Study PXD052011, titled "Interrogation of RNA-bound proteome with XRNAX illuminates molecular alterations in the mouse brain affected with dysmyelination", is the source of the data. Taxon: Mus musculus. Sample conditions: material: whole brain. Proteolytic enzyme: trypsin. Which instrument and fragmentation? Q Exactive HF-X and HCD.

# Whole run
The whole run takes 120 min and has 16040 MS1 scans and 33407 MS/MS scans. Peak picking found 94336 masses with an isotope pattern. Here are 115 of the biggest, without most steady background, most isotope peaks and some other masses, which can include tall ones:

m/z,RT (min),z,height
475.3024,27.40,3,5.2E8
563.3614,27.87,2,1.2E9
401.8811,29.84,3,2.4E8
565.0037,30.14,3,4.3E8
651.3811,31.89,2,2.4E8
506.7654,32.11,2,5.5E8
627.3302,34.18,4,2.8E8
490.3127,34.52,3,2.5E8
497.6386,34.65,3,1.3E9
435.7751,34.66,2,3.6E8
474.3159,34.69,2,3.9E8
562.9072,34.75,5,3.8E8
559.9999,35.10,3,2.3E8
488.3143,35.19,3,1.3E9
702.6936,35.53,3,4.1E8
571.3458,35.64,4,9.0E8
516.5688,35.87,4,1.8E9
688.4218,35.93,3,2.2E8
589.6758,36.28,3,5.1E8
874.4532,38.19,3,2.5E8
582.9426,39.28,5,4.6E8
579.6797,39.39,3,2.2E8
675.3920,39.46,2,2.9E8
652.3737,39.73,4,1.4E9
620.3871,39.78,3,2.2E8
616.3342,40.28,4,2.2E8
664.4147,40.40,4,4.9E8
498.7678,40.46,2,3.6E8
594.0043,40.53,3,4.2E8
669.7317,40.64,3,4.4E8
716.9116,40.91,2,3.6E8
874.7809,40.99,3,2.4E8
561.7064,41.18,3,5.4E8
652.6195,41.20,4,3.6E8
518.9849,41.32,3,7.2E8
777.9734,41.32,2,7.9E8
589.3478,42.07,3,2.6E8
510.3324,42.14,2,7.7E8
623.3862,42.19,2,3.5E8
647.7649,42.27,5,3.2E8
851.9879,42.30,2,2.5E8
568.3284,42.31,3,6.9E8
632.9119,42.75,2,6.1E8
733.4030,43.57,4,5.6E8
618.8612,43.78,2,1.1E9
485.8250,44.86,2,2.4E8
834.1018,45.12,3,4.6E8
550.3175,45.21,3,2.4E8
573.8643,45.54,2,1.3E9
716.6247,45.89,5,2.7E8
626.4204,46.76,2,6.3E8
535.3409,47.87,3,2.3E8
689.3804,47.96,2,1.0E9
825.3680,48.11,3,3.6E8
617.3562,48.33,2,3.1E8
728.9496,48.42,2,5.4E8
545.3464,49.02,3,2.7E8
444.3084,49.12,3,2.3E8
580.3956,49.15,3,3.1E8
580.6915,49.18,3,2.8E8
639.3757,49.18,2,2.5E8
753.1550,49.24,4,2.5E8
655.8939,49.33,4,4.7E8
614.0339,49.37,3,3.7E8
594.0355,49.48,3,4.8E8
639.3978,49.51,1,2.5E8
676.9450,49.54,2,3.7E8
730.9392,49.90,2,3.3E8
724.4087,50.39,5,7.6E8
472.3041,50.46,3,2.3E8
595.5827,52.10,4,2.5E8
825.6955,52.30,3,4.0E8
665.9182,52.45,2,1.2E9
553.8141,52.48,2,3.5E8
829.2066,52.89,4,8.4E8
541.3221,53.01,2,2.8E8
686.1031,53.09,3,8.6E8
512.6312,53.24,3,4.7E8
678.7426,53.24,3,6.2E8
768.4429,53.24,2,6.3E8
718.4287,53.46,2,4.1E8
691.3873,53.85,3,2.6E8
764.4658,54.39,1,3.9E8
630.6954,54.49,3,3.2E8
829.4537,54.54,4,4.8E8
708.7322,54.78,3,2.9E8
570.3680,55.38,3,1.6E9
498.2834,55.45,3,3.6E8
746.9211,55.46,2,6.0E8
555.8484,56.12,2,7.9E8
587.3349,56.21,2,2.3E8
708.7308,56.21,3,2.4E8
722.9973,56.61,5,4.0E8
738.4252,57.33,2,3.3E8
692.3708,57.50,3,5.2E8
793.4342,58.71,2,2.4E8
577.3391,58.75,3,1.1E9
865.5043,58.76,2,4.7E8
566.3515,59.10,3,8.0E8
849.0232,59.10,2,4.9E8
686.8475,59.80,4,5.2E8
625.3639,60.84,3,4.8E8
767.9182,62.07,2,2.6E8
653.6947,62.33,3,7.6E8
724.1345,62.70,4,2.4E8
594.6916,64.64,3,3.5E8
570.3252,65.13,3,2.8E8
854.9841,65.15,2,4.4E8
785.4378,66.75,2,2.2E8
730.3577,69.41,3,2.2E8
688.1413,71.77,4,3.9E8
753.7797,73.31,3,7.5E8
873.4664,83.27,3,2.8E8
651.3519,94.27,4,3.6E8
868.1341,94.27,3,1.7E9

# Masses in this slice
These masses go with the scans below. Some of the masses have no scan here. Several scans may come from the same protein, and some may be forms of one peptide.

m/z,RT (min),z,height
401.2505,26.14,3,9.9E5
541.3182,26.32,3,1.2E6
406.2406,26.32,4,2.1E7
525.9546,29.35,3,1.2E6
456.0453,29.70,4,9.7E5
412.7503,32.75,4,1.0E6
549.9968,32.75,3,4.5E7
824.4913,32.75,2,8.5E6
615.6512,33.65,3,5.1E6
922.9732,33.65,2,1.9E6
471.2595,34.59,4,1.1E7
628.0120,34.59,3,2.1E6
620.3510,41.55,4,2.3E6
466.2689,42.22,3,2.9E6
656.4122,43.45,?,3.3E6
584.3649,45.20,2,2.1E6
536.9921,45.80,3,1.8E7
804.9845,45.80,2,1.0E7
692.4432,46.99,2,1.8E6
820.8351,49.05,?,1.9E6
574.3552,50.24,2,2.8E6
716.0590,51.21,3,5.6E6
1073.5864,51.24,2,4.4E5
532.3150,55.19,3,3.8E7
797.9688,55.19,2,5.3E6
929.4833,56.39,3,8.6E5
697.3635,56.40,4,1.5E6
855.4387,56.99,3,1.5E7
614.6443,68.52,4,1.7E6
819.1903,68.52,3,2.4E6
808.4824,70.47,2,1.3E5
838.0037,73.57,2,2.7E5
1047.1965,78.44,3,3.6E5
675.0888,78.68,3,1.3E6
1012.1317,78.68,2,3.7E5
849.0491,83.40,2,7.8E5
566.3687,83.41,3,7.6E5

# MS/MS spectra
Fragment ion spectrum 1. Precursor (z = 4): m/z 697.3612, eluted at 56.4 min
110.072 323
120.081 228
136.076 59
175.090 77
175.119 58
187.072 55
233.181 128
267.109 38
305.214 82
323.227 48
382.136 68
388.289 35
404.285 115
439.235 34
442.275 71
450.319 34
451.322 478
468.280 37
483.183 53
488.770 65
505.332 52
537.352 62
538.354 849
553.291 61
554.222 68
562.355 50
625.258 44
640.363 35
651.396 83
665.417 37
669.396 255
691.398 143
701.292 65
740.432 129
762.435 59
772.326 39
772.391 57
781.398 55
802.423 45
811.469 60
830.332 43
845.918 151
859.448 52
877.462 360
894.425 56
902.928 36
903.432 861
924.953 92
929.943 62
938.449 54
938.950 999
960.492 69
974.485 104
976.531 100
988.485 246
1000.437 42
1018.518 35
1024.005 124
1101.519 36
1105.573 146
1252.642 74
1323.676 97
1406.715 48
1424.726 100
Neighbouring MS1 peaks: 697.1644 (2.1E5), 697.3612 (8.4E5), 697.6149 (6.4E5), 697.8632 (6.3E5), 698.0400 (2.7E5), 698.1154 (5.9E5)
Proposed peptides:
- [+304.2071]-VTGEADVEFATHEDAVAAMSK[+304.2071]	confident
Matched peaks: 110.072 -> imm(H), 120.081 -> imm(F), 187.072 -> int(GE), 267.109 -> int(HE), 305.214 -> intact tag, 382.136 -> int(HED), 404.285 -> b1, 451.322 -> y1, 483.183 -> int(THED), 505.332 -> b2, 538.354 -> y2, 562.355 -> b3, 669.396 -> y3, 691.398 -> b4, 740.432 -> y4, 762.435 -> b5, 772.391 -> b12-H2O++, 781.398 -> b12++, 811.469 -> y5, 845.918 -> b13++, 859.448 -> b6-H2O, 877.462 -> b6, 894.425 -> b14-H2O++, 903.432 -> b14++, 929.943 -> b15-H2O++, 938.950 -> b15++, 976.531 -> b7, 988.485 -> b16++, 1024.005 -> b17++, 1105.573 -> b8, 1252.642 -> b9, 1323.676 -> b10, 1406.715 -> b11-H2O, 1424.726 -> b11

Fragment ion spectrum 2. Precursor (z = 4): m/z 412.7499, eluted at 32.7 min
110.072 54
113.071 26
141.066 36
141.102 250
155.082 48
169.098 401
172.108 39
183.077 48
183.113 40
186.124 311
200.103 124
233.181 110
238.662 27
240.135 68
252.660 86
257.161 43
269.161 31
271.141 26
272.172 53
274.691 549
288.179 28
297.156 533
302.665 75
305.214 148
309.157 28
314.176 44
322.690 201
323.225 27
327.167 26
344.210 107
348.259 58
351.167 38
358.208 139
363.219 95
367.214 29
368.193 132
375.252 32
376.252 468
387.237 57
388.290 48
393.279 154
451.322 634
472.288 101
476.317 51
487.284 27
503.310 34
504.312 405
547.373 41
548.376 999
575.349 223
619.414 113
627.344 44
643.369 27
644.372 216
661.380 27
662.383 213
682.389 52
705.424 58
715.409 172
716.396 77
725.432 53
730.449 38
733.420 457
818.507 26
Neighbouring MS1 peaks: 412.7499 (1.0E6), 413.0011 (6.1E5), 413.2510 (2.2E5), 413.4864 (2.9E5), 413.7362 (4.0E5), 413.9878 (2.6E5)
Proposed peptides:
- [+304.2071]-AQASAPAQAPK[+304.2071]	confident
Matched peaks: 141.102 -> int(AP-CO), 169.098 -> int(AP), 172.108 -> int(QA-CO), 200.103 -> int(QA), 240.135 -> int(APA), 269.161 -> y8++++, 271.141 -> int(AQA), 274.691 -> y2++, 297.156 -> int(PAQ), 305.214 -> intact tag, 327.167 -> int(ASAP), 348.259 -> a1, 368.193 -> int(APAQ), 376.252 -> b1, 451.322 -> y1, 476.317 -> a2, 487.284 -> b2-NH3, 504.312 -> b2, 548.376 -> y2, 575.349 -> b3, 619.414 -> y3, 644.372 -> b4-H2O, 662.383 -> b4, 705.424 -> a5, 715.409 -> b5-H2O, 716.396 -> b5-NH3, 730.449 -> y4-NH3, 733.420 -> b5, 818.507 -> y5

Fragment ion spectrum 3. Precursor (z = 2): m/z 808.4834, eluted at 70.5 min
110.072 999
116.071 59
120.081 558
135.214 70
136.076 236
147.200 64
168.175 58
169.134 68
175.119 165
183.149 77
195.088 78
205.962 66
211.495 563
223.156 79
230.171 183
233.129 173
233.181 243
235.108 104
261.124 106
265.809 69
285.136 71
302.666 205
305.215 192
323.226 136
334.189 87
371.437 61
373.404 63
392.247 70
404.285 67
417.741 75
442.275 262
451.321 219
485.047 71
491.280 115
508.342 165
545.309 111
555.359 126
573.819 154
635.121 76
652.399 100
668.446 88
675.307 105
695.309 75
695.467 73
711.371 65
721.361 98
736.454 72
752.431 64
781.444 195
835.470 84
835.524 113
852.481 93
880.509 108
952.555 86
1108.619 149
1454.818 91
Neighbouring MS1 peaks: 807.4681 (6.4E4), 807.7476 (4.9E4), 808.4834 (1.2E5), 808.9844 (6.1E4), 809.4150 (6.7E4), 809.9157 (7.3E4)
Proposed peptides:
- [+304.2071]-SFLEVLDGK[+304.2071]	confident
Matched peaks: 120.081 -> imm(F), 305.215 -> intact tag, 392.247 -> b1, 451.321 -> y1, 508.342 -> y2, 652.399 -> b3, 736.454 -> y4, 781.444 -> b4, 835.524 -> y5, 880.509 -> b5, 1108.619 -> b7

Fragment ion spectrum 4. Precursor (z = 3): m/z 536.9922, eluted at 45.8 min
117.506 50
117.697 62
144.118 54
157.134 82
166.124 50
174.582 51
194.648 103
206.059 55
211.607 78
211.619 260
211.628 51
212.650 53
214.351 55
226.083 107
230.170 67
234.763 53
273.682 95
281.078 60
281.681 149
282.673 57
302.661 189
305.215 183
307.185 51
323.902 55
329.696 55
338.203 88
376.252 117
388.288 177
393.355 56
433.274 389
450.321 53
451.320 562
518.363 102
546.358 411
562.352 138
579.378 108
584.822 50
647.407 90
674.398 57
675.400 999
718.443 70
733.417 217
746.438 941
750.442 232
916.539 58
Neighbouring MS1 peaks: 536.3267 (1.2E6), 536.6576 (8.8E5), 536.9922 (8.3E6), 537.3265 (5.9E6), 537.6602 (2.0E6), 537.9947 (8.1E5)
Proposed peptides:
- [+304.2071]-AGLEAIGNQK[+304.2071]	confident
Matched peaks: 281.681 -> y2-NH3++, 305.215 -> intact tag, 376.252 -> b1, 433.274 -> b2, 451.320 -> y1, 518.363 -> a3, 546.358 -> b3, 562.352 -> y2-NH3, 579.378 -> y2, 647.407 -> a4, 675.400 -> b4, 718.443 -> a5, 733.417 -> y4-NH3, 746.438 -> b5, 750.442 -> y4, 916.539 -> b7

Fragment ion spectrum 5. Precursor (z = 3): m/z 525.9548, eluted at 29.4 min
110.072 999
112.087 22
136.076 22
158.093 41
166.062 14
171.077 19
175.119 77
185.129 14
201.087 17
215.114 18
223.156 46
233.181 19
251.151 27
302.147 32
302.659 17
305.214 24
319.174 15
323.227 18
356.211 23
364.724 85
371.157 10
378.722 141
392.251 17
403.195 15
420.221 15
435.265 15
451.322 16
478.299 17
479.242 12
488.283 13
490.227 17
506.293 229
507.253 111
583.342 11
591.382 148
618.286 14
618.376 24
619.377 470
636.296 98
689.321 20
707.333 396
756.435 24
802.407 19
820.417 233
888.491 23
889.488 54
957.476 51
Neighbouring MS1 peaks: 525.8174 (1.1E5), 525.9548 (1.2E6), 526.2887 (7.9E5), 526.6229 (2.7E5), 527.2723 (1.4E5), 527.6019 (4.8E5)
Proposed peptides:
- [+304.2071]-SNLHIAESTSGR	confident
Matched peaks: 110.072 -> imm(H), 112.087 -> imm(R-NH3), 158.093 -> y1-NH3, 175.119 -> y1, 185.129 -> int(IA), 201.087 -> int(AE), 215.114 -> y2-NH3, 223.156 -> int(LH-CO), 251.151 -> int(LH), 302.147 -> y3-NH3, 305.214 -> intact tag, 319.174 -> y3, 378.722 -> b4++, 392.251 -> b1, 403.195 -> y4-NH3, 420.221 -> y4, 435.265 -> b5++, 478.299 -> a2, 479.242 -> y9++, 488.283 -> b2-H2O, 490.227 -> y5-NH3, 506.293 -> b2, 507.253 -> y5, 591.382 -> a3, 618.286 -> y6-H2O, 619.377 -> b3, 636.296 -> y6, 689.321 -> y7-H2O, 707.333 -> y7, 756.435 -> b4, 802.407 -> y8-H2O, 820.417 -> y8, 957.476 -> y9

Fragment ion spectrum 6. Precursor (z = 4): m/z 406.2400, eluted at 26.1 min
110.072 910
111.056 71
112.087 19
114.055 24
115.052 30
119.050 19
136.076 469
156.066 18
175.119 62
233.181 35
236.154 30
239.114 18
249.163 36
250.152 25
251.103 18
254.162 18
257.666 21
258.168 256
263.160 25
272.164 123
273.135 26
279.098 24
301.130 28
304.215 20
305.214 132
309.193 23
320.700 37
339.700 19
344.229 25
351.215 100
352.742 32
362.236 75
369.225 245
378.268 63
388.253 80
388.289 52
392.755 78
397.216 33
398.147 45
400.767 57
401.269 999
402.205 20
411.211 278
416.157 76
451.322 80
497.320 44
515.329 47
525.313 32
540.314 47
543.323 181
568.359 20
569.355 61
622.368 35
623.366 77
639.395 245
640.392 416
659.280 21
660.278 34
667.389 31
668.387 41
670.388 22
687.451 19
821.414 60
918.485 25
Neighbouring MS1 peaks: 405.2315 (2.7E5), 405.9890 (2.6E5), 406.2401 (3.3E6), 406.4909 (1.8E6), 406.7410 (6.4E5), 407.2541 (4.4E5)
Proposed peptides:
- [+304.2071]-THYDPPRK[+304.2071]	confident
Matched peaks: 110.072 -> imm(H), 112.087 -> imm(R-NH3), 136.076 -> imm(Y), 251.103 -> int(YD-CO), 254.162 -> int(PR), 263.160 -> b2-H2O++, 272.164 -> b2++, 273.135 -> int(HY-CO), 279.098 -> int(YD), 301.130 -> int(HY), 304.215 -> y2++, 305.214 -> intact tag, 344.229 -> y3-NH3++, 351.215 -> int(PPR), 352.742 -> y3++, 378.268 -> a1, 392.755 -> y4-NH3++, 401.269 -> y4++, 402.205 -> b4-H2O++, 411.211 -> b4++, 416.157 -> int(HYD), 451.322 -> y1, 515.329 -> a2, 525.313 -> b2-H2O, 540.314 -> y6++, 543.323 -> b2, 687.451 -> y3-NH3, 821.414 -> b4

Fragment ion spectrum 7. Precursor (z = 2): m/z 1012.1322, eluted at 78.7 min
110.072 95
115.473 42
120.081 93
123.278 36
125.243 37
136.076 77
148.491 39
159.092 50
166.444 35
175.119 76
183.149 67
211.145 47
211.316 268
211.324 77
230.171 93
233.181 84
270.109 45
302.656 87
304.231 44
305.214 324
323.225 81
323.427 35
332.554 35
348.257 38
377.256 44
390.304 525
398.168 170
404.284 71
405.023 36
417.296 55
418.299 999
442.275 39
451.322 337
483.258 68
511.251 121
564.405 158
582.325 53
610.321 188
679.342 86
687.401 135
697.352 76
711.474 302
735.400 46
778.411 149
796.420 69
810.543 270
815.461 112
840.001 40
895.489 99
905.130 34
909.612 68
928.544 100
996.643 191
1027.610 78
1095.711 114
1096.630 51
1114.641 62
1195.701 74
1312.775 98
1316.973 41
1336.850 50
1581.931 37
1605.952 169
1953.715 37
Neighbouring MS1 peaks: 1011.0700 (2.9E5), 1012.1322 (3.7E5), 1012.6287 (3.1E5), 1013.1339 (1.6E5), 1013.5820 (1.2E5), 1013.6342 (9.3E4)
Proposed peptides:
- [+304.2071]-IPGDQIVSVVFIK[+304.2071]	confident
Matched peaks: 120.081 -> imm(F), 270.109 -> int(PGD), 305.214 -> intact tag, 390.304 -> a1, 398.168 -> int(PGDQ), 418.299 -> b1, 451.322 -> y1, 511.251 -> int(PGDQI), 564.405 -> y2, 610.321 -> int(PGDQIV), 687.401 -> b4, 711.474 -> y3, 810.543 -> y4, 815.461 -> b5, 909.612 -> y5, 928.544 -> b6, 996.643 -> y6, 1027.610 -> b7, 1095.711 -> y7, 1096.630 -> b8-H2O, 1114.641 -> b8, 1195.701 -> b9-H2O, 1312.775 -> b10, 1336.850 -> y9, 1605.952 -> y12

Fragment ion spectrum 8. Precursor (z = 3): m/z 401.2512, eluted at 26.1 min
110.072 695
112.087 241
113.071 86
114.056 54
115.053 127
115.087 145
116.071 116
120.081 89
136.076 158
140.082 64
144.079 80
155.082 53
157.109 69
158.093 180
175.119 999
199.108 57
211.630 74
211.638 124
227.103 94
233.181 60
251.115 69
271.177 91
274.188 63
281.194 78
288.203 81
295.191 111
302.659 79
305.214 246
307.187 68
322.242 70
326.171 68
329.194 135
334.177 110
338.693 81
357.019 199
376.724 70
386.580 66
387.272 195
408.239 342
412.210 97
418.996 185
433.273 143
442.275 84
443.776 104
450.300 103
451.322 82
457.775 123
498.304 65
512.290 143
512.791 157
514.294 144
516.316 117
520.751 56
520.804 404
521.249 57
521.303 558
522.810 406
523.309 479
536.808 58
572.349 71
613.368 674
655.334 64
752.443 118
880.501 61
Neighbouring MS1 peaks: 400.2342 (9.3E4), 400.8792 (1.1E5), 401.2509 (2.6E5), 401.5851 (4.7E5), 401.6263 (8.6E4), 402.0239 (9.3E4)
Proposed peptides:
- [+304.2071]-QRPEVLR	confident
Matched peaks: 112.087 -> imm(R-NH3), 157.109 -> y1-H2O, 158.093 -> y1-NH3, 175.119 -> y1, 271.177 -> y2-NH3, 288.203 -> y2, 295.191 -> b2++, 305.214 -> intact tag, 307.187 -> y5++, 326.171 -> int(PEV), 376.724 -> y6-NH3++, 387.272 -> y3, 408.239 -> b4++, 433.273 -> b1, 457.775 -> b5++, 498.304 -> y4-H2O, 516.316 -> y4, 572.349 -> b2-NH3, 613.368 -> y5, 752.443 -> y6-NH3

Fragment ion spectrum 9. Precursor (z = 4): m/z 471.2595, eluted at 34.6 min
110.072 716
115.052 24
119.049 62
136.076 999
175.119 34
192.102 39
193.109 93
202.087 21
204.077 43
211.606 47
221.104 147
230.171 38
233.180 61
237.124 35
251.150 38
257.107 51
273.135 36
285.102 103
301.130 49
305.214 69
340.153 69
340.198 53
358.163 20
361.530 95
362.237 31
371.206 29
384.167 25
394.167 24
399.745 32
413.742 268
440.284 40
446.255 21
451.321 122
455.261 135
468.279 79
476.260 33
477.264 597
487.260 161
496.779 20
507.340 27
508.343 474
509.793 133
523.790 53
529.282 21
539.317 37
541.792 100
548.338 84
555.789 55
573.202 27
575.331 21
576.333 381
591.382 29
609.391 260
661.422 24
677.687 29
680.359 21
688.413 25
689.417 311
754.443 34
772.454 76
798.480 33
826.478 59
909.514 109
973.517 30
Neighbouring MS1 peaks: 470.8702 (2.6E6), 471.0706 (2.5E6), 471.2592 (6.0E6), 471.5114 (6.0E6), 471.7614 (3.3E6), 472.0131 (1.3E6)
Proposed peptides:
- [+304.2071]-GDVLHM[+15.9949]HYTGK[+304.2071]	confident
Matched peaks: 110.072 -> imm(H), 136.076 -> imm(Y), 251.150 -> int(LH), 257.107 -> int(HM[+15.9949]-CO), 273.135 -> int(HY-CO), 285.102 -> int(HM[+15.9949]), 301.130 -> int(HY), 305.214 -> intact tag, 362.237 -> b1, 413.742 -> b5++, 446.255 -> y5-H2O++, 451.321 -> y1, 455.261 -> y5++, 477.264 -> b2, 487.260 -> b6++, 508.343 -> y2, 548.338 -> a3, 555.789 -> b7++, 576.333 -> b3, 591.382 -> y3-H2O, 609.391 -> y3, 661.422 -> a4, 689.417 -> b4, 754.443 -> y4-H2O, 772.454 -> y4, 798.480 -> a5, 826.478 -> b5, 909.514 -> y5, 973.517 -> b6

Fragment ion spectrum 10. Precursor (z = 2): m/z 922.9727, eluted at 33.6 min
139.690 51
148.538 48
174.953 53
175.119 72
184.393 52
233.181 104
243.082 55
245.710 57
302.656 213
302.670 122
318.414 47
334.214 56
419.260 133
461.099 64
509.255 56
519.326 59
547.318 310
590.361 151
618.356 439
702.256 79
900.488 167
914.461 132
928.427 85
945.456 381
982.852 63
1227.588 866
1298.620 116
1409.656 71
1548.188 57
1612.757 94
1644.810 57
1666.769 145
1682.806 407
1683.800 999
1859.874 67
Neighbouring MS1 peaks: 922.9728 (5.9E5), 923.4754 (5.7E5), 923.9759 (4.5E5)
Proposed peptides:
- [+304.2071]-NQAPGQPGASQWGSR	probable
Matched peaks: 175.119 -> y1, 419.260 -> b1, 519.326 -> a2, 547.318 -> b2, 590.361 -> a3, 618.356 -> b3, 900.488 -> b6, 914.461 -> precursor-NH3++, 928.427 -> y9-NH3, 945.456 -> y9, 1227.588 -> y12, 1298.620 -> y13, 1409.656 -> y14-NH3

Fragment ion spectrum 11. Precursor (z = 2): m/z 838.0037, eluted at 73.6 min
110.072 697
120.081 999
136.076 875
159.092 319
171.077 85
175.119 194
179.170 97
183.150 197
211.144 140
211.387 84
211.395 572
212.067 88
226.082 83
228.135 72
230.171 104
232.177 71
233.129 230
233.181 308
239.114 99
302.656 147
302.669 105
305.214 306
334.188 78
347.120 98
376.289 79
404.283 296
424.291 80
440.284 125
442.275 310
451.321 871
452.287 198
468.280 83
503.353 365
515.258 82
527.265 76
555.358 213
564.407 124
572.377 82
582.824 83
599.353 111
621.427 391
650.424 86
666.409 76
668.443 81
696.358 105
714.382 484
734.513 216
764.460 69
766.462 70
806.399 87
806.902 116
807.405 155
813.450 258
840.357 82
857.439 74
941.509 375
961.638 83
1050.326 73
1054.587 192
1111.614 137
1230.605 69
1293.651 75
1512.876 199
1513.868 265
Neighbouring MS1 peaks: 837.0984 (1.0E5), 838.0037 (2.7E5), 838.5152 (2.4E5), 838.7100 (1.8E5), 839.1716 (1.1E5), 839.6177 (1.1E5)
Proposed peptides:
- [+304.2071]-FFDVQLGIK[+304.2071]	probable
Matched peaks: 120.081 -> imm(F), 305.214 -> intact tag, 424.291 -> a1, 451.321 -> y1, 452.287 -> b1, 564.407 -> y2, 599.353 -> b2, 621.427 -> y3, 714.382 -> b3, 734.513 -> y4, 813.450 -> b4, 941.509 -> b5, 961.638 -> y6, 1054.587 -> b6, 1111.614 -> b7

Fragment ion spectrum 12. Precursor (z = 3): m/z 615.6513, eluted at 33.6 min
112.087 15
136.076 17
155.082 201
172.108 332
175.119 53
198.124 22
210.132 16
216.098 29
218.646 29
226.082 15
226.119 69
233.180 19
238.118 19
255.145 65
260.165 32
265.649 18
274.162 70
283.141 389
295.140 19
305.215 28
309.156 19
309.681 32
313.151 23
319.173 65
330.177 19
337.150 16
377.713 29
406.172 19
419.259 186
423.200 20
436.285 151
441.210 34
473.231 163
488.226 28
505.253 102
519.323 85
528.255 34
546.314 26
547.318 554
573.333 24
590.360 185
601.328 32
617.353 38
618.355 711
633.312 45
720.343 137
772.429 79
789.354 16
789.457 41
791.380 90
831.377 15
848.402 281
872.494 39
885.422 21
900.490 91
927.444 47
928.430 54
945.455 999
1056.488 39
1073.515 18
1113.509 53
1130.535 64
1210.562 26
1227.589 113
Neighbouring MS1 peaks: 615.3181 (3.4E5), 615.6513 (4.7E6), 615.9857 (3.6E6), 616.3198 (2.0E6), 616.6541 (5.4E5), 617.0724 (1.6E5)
The same neutral mass as scan 10, in a different charge state and at about the same time. The peaks in common include that scan's b1, b2, b3, b6, y1, y9 and y12.
Proposed peptides:
- [+304.2071]-NQAPGQPGASQWGSR	confident
Matched peaks: 112.087 -> imm(R-NH3), 155.082 -> int(PG), 175.119 -> y1, 198.124 -> int(QP-CO), 216.098 -> int(SQ), 226.119 -> int(QP), 283.141 -> int(PGQ), 305.215 -> intact tag, 313.151 -> int(PGAS), 319.173 -> y3, 419.259 -> b1, 441.210 -> int(PGASQ), 473.231 -> y9++, 488.226 -> y4-NH3, 505.253 -> y4, 519.323 -> a2, 528.255 -> y10-H2O++, 547.318 -> b2, 590.360 -> a3, 601.328 -> b3-NH3, 618.355 -> b3, 633.312 -> y5, 720.343 -> y6, 772.429 -> b5, 791.380 -> y7, 831.377 -> y8-NH3, 848.402 -> y8, 872.494 -> a6, 900.490 -> b6, 927.444 -> y9-H2O, 928.430 -> y9-NH3, 945.455 -> y9, 1056.488 -> y10-NH3, 1073.515 -> y10, 1113.509 -> y11-NH3, 1130.535 -> y11, 1210.562 -> y12-NH3, 1227.589 -> y12

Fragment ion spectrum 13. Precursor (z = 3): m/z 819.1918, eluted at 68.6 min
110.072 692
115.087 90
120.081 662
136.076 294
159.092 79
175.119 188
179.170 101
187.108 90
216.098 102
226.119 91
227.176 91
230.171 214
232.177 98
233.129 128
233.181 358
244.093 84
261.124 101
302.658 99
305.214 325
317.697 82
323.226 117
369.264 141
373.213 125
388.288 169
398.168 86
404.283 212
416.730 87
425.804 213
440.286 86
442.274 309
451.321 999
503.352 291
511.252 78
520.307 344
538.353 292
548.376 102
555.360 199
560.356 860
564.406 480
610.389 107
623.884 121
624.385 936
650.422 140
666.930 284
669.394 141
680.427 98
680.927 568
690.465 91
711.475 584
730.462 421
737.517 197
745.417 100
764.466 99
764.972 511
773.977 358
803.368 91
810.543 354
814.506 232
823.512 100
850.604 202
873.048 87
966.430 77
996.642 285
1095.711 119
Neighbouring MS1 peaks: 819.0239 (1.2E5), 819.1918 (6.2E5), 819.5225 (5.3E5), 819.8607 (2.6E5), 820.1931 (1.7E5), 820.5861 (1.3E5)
Compared with scan 7, the neutral mass is about 432.30 Da heavier. Shared peaks include scan 7's y1, y2, y3, y4, y6 and y7. Moved by the same mass: that scan's b1 to 850.604 (b2 here).
Proposed peptides:
- [+304.2071]-K[+304.2071]IPGDQIVSVVFIK[+304.2071]	confident
Matched peaks: 120.081 -> imm(F), 187.108 -> int(VS), 216.098 -> int(DQ-CO), 244.093 -> int(DQ), 305.214 -> intact tag, 369.264 -> b1++, 398.168 -> int(PGDQ), 425.804 -> b2++, 451.321 -> y1, 511.252 -> int(PGDQI), 560.356 -> b5++, 564.406 -> y2, 624.385 -> b6++, 680.927 -> b7++, 711.475 -> y3, 730.462 -> b8++, 737.517 -> b1, 764.972 -> b9-H2O++, 773.977 -> b9++, 810.543 -> y4, 814.506 -> b10-H2O++, 823.512 -> b10++, 850.604 -> b2, 873.048 -> b11++, 996.642 -> y6, 1095.711 -> y7

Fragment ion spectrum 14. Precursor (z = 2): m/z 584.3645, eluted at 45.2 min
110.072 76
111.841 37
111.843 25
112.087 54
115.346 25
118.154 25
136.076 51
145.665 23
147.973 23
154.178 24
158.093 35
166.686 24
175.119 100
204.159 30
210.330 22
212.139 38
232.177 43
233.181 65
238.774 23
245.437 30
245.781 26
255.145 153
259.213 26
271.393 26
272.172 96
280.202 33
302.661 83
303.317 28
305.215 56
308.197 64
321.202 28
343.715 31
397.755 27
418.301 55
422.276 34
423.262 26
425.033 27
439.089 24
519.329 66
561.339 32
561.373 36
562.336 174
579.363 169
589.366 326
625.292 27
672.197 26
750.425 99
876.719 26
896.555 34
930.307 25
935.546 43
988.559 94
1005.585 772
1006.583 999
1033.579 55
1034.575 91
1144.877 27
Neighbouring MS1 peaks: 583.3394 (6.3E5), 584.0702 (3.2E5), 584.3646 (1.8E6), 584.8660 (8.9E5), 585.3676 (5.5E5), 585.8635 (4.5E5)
Proposed peptides:
- [+304.2071]-LGNPPLPR	probable
Matched peaks: 112.087 -> imm(R-NH3), 158.093 -> y1-NH3, 175.119 -> y1, 255.145 -> y2-NH3, 272.172 -> y2, 305.215 -> intact tag, 308.197 -> int(PPL), 418.301 -> b1, 561.373 -> a3, 562.336 -> y5-NH3, 579.363 -> y5, 589.366 -> b3, 750.425 -> y7, 896.555 -> b6

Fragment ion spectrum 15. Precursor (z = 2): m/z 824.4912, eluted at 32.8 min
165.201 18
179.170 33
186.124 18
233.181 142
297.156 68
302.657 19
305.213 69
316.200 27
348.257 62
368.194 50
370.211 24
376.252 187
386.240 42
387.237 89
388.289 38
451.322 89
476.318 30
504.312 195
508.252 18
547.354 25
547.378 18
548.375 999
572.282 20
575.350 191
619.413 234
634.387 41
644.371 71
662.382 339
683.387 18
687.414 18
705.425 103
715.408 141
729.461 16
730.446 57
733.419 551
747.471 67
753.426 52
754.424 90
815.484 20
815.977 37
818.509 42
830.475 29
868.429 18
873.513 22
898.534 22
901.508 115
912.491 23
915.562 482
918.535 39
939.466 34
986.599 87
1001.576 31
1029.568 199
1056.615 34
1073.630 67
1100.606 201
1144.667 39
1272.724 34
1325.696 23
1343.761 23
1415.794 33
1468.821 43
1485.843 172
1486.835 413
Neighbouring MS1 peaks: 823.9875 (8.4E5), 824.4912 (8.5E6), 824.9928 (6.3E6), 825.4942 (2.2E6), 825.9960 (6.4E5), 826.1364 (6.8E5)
Same neutral mass as scan 2, in a different charge state and at about the same time. The peaks in common include scan 2's b2, b3, b4, b5, y1, y2, y3 and y5.
Proposed peptides:
- [+304.2071]-AQASAPAQAPK[+304.2071]	confident
Matched peaks: 297.156 -> int(PAQ), 305.213 -> intact tag, 348.257 -> a1, 368.194 -> int(APAQ), 376.252 -> b1, 451.322 -> y1, 476.318 -> a2, 504.312 -> b2, 547.354 -> a3, 548.375 -> y2, 575.350 -> b3, 619.413 -> y3, 634.387 -> a4, 644.371 -> b4-H2O, 662.382 -> b4, 705.425 -> a5, 715.408 -> b5-H2O, 729.461 -> y4-H2O, 730.446 -> y4-NH3, 733.419 -> b5, 747.471 -> y4, 815.484 -> precursor-H2O++, 815.977 -> precursor-NH3++, 818.509 -> y5, 830.475 -> b6, 873.513 -> a7, 898.534 -> y6-NH3, 901.508 -> b7, 915.562 -> y6, 986.599 -> y7, 1001.576 -> a8, 1029.568 -> b8, 1073.630 -> y8, 1100.606 -> b9, 1144.667 -> y9, 1272.724 -> y10

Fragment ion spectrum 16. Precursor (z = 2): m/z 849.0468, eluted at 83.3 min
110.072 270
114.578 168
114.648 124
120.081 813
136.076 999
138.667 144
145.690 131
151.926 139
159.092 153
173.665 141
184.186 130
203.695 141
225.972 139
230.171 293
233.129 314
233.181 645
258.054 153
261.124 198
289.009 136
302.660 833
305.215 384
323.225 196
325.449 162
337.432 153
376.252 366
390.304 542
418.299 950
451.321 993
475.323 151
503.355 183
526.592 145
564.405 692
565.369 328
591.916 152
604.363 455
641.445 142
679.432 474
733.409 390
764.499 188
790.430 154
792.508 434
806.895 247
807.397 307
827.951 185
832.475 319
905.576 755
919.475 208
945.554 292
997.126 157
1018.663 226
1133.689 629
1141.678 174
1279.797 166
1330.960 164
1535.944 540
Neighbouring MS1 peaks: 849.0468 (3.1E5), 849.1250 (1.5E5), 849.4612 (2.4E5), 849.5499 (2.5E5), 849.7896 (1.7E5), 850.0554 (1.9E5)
Proposed peptides:
- [+304.2071]-IFGGLILDIK[+304.2071]	probable
- [+304.2071]-LFGGLILDIK[+304.2071]	unlikely
The I/L forms fit the peaks equally well.
Matched peaks, taking the likeliest candidate: 120.081 -> imm(F), 305.215 -> intact tag, 390.304 -> a1, 418.299 -> b1, 451.321 -> y1, 564.405 -> y2, 565.369 -> b2, 679.432 -> y3, 905.576 -> b6, 1018.663 -> b7, 1133.689 -> b8, 1279.797 -> y9

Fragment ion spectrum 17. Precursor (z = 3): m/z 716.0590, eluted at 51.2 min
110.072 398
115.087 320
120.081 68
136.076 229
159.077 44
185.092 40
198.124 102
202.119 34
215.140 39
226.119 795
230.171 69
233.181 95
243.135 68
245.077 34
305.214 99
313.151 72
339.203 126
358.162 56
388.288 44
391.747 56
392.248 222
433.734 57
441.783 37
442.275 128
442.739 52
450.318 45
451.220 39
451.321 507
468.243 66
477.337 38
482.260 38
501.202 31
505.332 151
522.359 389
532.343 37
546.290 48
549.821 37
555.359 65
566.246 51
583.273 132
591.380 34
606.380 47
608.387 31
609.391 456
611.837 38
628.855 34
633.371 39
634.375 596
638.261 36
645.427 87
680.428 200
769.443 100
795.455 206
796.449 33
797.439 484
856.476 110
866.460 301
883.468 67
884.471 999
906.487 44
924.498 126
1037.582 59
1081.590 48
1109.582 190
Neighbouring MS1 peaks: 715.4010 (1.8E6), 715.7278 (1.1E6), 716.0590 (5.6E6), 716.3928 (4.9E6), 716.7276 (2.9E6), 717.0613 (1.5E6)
Proposed peptides:
- [+304.2071]-SIEYSPQLEDASAK[+304.2071]	confident
Matched peaks: 136.076 -> imm(Y), 159.077 -> int(AS), 185.092 -> int(SP), 198.124 -> int(PQ-CO), 215.140 -> int(IE-CO), 226.119 -> int(PQ), 243.135 -> int(IE), 245.077 -> int(ED), 305.214 -> intact tag, 313.151 -> int(SPQ), 339.203 -> int(PQL), 358.162 -> int(LED), 392.248 -> b1, 451.321 -> y1, 468.243 -> int(PQLE), 477.337 -> a2, 505.332 -> b2, 522.359 -> y2, 583.273 -> int(PQLED), 591.380 -> y3-H2O, 606.380 -> a3, 609.391 -> y3, 634.375 -> b3, 680.428 -> y4, 769.443 -> a4, 795.455 -> y5, 797.439 -> b4, 856.476 -> a5, 866.460 -> b5-H2O, 884.471 -> b5, 906.487 -> y6-H2O, 924.498 -> y6, 1037.582 -> y7, 1081.590 -> a7, 1109.582 -> b7

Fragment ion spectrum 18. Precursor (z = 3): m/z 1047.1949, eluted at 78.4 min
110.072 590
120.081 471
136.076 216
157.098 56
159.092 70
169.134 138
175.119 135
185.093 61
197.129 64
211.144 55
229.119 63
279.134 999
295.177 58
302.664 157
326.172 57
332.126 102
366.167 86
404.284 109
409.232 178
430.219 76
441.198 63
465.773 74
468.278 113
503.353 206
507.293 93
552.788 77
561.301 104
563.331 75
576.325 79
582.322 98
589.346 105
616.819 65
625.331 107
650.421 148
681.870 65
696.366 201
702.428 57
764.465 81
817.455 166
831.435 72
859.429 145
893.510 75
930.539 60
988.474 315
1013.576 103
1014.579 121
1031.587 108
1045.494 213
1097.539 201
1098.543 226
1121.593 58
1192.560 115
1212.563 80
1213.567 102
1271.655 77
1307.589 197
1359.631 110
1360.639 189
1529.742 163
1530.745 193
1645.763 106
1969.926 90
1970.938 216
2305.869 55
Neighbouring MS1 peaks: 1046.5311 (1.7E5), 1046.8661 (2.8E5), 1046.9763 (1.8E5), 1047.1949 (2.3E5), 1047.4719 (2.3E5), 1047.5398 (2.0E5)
Proposed peptides:
- [+304.2071]-FHLDLTHPVEDGIFDSGNFEQFLR isolated at M+2	confident
Matched peaks: 110.072 -> imm(H), 120.081 -> imm(F), 175.119 -> y1, 295.177 -> b2++, 326.172 -> int(PVE), 409.232 -> b4++, 441.198 -> int(PVED), 465.773 -> b5++, 507.293 -> b6-H2O++, 563.331 -> y4, 589.346 -> b2, 702.428 -> b3, 817.455 -> b4, 930.539 -> b5, 1013.576 -> b6-H2O, 1014.579 -> b6-H2O isotope, 1031.587 -> b6, 1045.494 -> y18-NH3++, 1097.539 -> y9, 1098.543 -> y9 isotope, 1212.563 -> y10, 1213.567 -> y10 isotope, 1359.631 -> y11, 1360.639 -> y11 isotope, 1529.742 -> y13, 1530.745 -> y13 isotope, 1969.926 -> y17, 1970.938 -> y17 isotope

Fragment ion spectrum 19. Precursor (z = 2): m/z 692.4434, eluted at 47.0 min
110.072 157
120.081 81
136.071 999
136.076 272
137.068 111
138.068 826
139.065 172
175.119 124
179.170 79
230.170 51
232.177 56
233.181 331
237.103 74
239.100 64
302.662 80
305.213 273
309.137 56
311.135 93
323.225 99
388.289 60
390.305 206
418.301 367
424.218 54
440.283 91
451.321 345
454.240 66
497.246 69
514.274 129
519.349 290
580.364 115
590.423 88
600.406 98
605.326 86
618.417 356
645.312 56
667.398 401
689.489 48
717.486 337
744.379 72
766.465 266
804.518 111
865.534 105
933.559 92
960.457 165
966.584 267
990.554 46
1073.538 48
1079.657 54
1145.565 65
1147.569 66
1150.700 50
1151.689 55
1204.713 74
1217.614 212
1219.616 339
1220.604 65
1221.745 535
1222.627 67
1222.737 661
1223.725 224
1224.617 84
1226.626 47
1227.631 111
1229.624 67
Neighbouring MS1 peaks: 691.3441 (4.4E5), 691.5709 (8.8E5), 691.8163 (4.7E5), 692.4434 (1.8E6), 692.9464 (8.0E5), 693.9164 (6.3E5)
Proposed peptides:
- [+304.2071]-ITVVSEK[+304.2071]	confident
Matched peaks: 305.213 -> intact tag, 390.305 -> a1, 418.301 -> b1, 451.321 -> y1, 519.349 -> b2, 580.364 -> y2, 590.423 -> a3, 600.406 -> b3-H2O, 618.417 -> b3, 667.398 -> y3, 689.489 -> a4, 717.486 -> b4, 766.465 -> y4, 804.518 -> b5, 865.534 -> y5, 933.559 -> b6, 966.584 -> y6

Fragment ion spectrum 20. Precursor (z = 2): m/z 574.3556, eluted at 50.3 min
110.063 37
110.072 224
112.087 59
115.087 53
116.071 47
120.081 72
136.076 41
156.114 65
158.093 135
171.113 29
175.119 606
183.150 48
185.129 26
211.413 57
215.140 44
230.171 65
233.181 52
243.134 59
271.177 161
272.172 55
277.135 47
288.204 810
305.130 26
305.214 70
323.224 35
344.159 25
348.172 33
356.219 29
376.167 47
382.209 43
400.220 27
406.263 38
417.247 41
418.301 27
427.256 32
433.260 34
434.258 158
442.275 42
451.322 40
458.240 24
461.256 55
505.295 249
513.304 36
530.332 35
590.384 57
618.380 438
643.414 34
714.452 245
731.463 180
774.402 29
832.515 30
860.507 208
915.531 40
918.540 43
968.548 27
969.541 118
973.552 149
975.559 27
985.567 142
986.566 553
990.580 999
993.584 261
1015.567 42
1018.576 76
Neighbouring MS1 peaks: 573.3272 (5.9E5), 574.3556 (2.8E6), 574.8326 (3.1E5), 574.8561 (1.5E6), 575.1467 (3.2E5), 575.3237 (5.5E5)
Proposed peptides:
- [+304.2071]-EAIIELR	confident
Matched peaks: 112.087 -> imm(R-NH3), 158.093 -> y1-NH3, 175.119 -> y1, 185.129 -> int(AI), 215.140 -> int(IE-CO), 243.134 -> int(IE), 271.177 -> y2-NH3, 288.204 -> y2, 305.214 -> intact tag, 356.219 -> int(IIE), 400.220 -> y3-NH3, 406.263 -> a1, 417.247 -> y3, 427.256 -> int(AIIE), 434.258 -> b1, 505.295 -> b2, 513.304 -> y4-NH3, 530.332 -> y4, 590.384 -> a3, 618.380 -> b3, 643.414 -> y5, 714.452 -> y6, 731.463 -> b4, 832.515 -> a5, 860.507 -> b5

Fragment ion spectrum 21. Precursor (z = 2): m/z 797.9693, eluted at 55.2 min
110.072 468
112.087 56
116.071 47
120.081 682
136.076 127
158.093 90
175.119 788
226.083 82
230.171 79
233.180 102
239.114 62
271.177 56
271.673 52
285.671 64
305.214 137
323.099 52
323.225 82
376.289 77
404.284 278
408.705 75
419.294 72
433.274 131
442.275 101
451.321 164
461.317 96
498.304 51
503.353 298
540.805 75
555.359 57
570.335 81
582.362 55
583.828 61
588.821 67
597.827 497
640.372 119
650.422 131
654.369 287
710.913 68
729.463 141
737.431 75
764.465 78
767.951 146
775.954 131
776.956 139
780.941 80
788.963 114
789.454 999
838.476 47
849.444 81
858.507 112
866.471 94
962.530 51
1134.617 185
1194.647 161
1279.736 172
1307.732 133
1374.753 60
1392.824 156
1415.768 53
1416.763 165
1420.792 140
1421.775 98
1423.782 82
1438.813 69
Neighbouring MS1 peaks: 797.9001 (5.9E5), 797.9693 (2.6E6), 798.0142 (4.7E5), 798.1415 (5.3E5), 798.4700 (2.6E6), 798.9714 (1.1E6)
Proposed peptides:
- [+304.2071]-RFEELTNLIR	confident
Matched peaks: 112.087 -> imm(R-NH3), 120.081 -> imm(F), 158.093 -> y1-NH3, 175.119 -> y1, 271.177 -> y2-NH3, 305.214 -> intact tag, 461.317 -> b1, 498.304 -> y4-NH3, 540.805 -> b6++, 588.821 -> b7-H2O++, 597.827 -> b7++, 654.369 -> b8++, 710.913 -> b9++, 729.463 -> y6, 737.431 -> b3, 788.963 -> precursor-H2O++, 789.454 -> precursor-NH3++, 838.476 -> a4, 849.444 -> b4-NH3, 858.507 -> y7, 866.471 -> b4, 962.530 -> b5-NH3, 1134.617 -> y9, 1194.647 -> b7, 1279.736 -> a8, 1307.732 -> b8

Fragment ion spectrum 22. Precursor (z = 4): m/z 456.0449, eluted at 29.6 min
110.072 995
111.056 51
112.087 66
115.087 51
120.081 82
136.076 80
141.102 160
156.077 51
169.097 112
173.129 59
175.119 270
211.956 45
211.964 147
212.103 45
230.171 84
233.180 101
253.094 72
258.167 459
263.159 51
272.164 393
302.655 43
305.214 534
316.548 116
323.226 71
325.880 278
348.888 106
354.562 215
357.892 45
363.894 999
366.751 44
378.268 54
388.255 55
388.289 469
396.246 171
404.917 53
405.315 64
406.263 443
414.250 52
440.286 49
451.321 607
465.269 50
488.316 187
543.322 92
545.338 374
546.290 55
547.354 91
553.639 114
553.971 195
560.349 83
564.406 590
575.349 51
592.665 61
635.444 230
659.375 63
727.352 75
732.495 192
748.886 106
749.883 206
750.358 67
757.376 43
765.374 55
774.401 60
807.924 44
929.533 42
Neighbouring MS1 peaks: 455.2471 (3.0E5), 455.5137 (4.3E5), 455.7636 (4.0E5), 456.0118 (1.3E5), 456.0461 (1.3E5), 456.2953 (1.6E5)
Proposed peptides:
- [+304.2071]-THK[+304.2071]NPALK[+304.2071]	confident
Matched peaks: 110.072 -> imm(H), 141.102 -> int(PA-CO), 169.097 -> int(PA), 212.103 -> int(NP), 263.159 -> b2-H2O++, 272.164 -> b2++, 305.214 -> intact tag, 325.880 -> b3+++, 363.894 -> b4+++, 366.751 -> y4++, 378.268 -> a1, 396.246 -> b5+++, 406.263 -> b1, 451.321 -> y1, 488.316 -> b3++, 543.322 -> b2, 545.338 -> b4++, 547.354 -> int(K[+304.2071]N), 564.406 -> y2, 635.444 -> y3, 732.495 -> y4

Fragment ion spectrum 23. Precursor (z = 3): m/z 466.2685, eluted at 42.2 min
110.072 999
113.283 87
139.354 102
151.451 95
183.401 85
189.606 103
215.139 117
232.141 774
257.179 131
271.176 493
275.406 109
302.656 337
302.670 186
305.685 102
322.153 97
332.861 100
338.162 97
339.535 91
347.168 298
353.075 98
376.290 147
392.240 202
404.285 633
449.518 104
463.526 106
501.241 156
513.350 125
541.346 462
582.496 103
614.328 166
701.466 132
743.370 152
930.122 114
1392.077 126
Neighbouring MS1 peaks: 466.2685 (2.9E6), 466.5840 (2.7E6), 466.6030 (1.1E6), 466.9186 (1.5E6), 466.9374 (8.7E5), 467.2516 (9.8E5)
Proposed peptides:
- [+304.2071]-VHIEIGPDGR	confident
Matched peaks: 110.072 -> imm(H), 232.141 -> y2, 271.176 -> b2++, 347.168 -> y3, 376.290 -> a1, 392.240 -> b4++, 404.285 -> b1, 501.241 -> y5, 513.350 -> a2, 541.346 -> b2, 614.328 -> y6, 743.370 -> y7

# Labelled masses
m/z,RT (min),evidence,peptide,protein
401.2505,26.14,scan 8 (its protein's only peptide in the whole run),[+304.2071]-QRPEVLR,Brwd1 (rests on one peptide)
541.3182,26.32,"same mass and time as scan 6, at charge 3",[+304.2071]-THYDPPRK[+304.2071],Hnrnph1 (or a close relative)
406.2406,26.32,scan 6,[+304.2071]-THYDPPRK[+304.2071],Hnrnph1 (or a close relative)
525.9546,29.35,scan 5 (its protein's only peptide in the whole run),[+304.2071]-SNLHIAESTSGR,Mrpl22 (rests on one peptide)
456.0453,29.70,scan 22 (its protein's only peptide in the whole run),[+304.2071]-THK[+304.2071]NPALK[+304.2071],Cap1 (rests on one peptide)
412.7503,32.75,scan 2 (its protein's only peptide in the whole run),[+304.2071]-AQASAPAQAPK[+304.2071],Rpl29 (rests on one peptide)
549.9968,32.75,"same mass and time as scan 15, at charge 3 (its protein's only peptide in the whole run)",[+304.2071]-AQASAPAQAPK[+304.2071],Rpl29 (rests on one peptide)
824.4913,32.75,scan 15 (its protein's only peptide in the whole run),[+304.2071]-AQASAPAQAPK[+304.2071],Rpl29 (rests on one peptide)
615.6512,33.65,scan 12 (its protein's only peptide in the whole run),[+304.2071]-NQAPGQPGASQWGSR,Dazap1 (rests on one peptide)
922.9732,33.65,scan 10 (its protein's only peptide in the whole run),[+304.2071]-NQAPGQPGASQWGSR,Dazap1 (rests on one peptide)
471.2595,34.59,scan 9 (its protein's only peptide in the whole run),[+304.2071]-GDVLHM[+15.9949]HYTGK[+304.2071],Fkbp2 (rests on one peptide)
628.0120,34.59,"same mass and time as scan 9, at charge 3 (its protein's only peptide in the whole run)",[+304.2071]-GDVLHM[+15.9949]HYTGK[+304.2071],Fkbp2 (rests on one peptide)
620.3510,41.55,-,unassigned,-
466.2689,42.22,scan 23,[+304.2071]-VHIEIGPDGR,Hnrnph1 (or a close relative)
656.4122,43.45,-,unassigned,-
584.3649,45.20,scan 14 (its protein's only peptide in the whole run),[+304.2071]-LGNPPLPR,Fam120c (rests on one peptide)
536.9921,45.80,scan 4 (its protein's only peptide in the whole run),[+304.2071]-AGLEAIGNQK[+304.2071],Sparcl1 (rests on one peptide)
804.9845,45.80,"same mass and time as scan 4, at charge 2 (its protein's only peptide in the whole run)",[+304.2071]-AGLEAIGNQK[+304.2071],Sparcl1 (rests on one peptide)
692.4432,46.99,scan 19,[+304.2071]-ITVVSEK[+304.2071],Rpl22l1
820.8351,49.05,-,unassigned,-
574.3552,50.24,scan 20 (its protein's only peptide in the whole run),[+304.2071]-EAIIELR,Ralbp1 (rests on one peptide)
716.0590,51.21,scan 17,[+304.2071]-SIEYSPQLEDASAK[+304.2071],Hspg2
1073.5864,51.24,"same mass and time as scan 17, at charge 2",[+304.2071]-SIEYSPQLEDASAK[+304.2071],Hspg2
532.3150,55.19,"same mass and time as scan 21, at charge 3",[+304.2071]-RFEELTNLIR,Eif3c
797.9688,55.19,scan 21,[+304.2071]-RFEELTNLIR,Eif3c
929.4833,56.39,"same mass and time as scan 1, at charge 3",[+304.2071]-VTGEADVEFATHEDAVAAMSK[+304.2071],Hnrnph1
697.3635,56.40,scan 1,[+304.2071]-VTGEADVEFATHEDAVAAMSK[+304.2071],Hnrnph1
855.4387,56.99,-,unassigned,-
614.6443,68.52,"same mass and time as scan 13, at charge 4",[+304.2071]-K[+304.2071]IPGDQIVSVVFIK[+304.2071],Hspg2
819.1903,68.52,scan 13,[+304.2071]-K[+304.2071]IPGDQIVSVVFIK[+304.2071],Hspg2
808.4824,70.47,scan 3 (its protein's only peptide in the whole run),[+304.2071]-SFLEVLDGK[+304.2071],Homer2 (rests on one peptide)
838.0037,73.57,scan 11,[+304.2071]-FFDVQLGIK[+304.2071],Epdr1
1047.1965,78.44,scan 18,[+304.2071]-FHLDLTHPVEDGIFDSGNFEQFLR isolated at M+2,Rpl22l1
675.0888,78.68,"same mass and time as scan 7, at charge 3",[+304.2071]-IPGDQIVSVVFIK[+304.2071],Hspg2
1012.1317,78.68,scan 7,[+304.2071]-IPGDQIVSVVFIK[+304.2071],Hspg2
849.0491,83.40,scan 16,[+304.2071]-IFGGLILDIK[+304.2071],Slc4a10 (or a close relative)
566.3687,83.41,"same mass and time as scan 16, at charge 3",[+304.2071]-IFGGLILDIK[+304.2071],Slc4a10 (or a close relative)

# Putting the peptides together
- Scans 1, 6 and 23: 3 peptides of Heterogeneous nuclear ribonucleoprotein H (Hnrnph1, O35737). These scans cover residues 193-200 and 317-347 of its 449 residues. 2 of the peptides could also come from a close relative.
- Scans 7, 13 and 17: 3 peptides of Basement membrane-specific heparan sulfate proteoglycan core protein (Hspg2, Q05793). These scans cover residues 93-106 and 125-138 of its 3707 residues.
- Scans 18 and 19: 2 peptides of Ribosomal protein eL22-like 1 (Rpl22l1, Q9D7S7). These scans cover residues 16-39 and 64-70 of its 122 residues.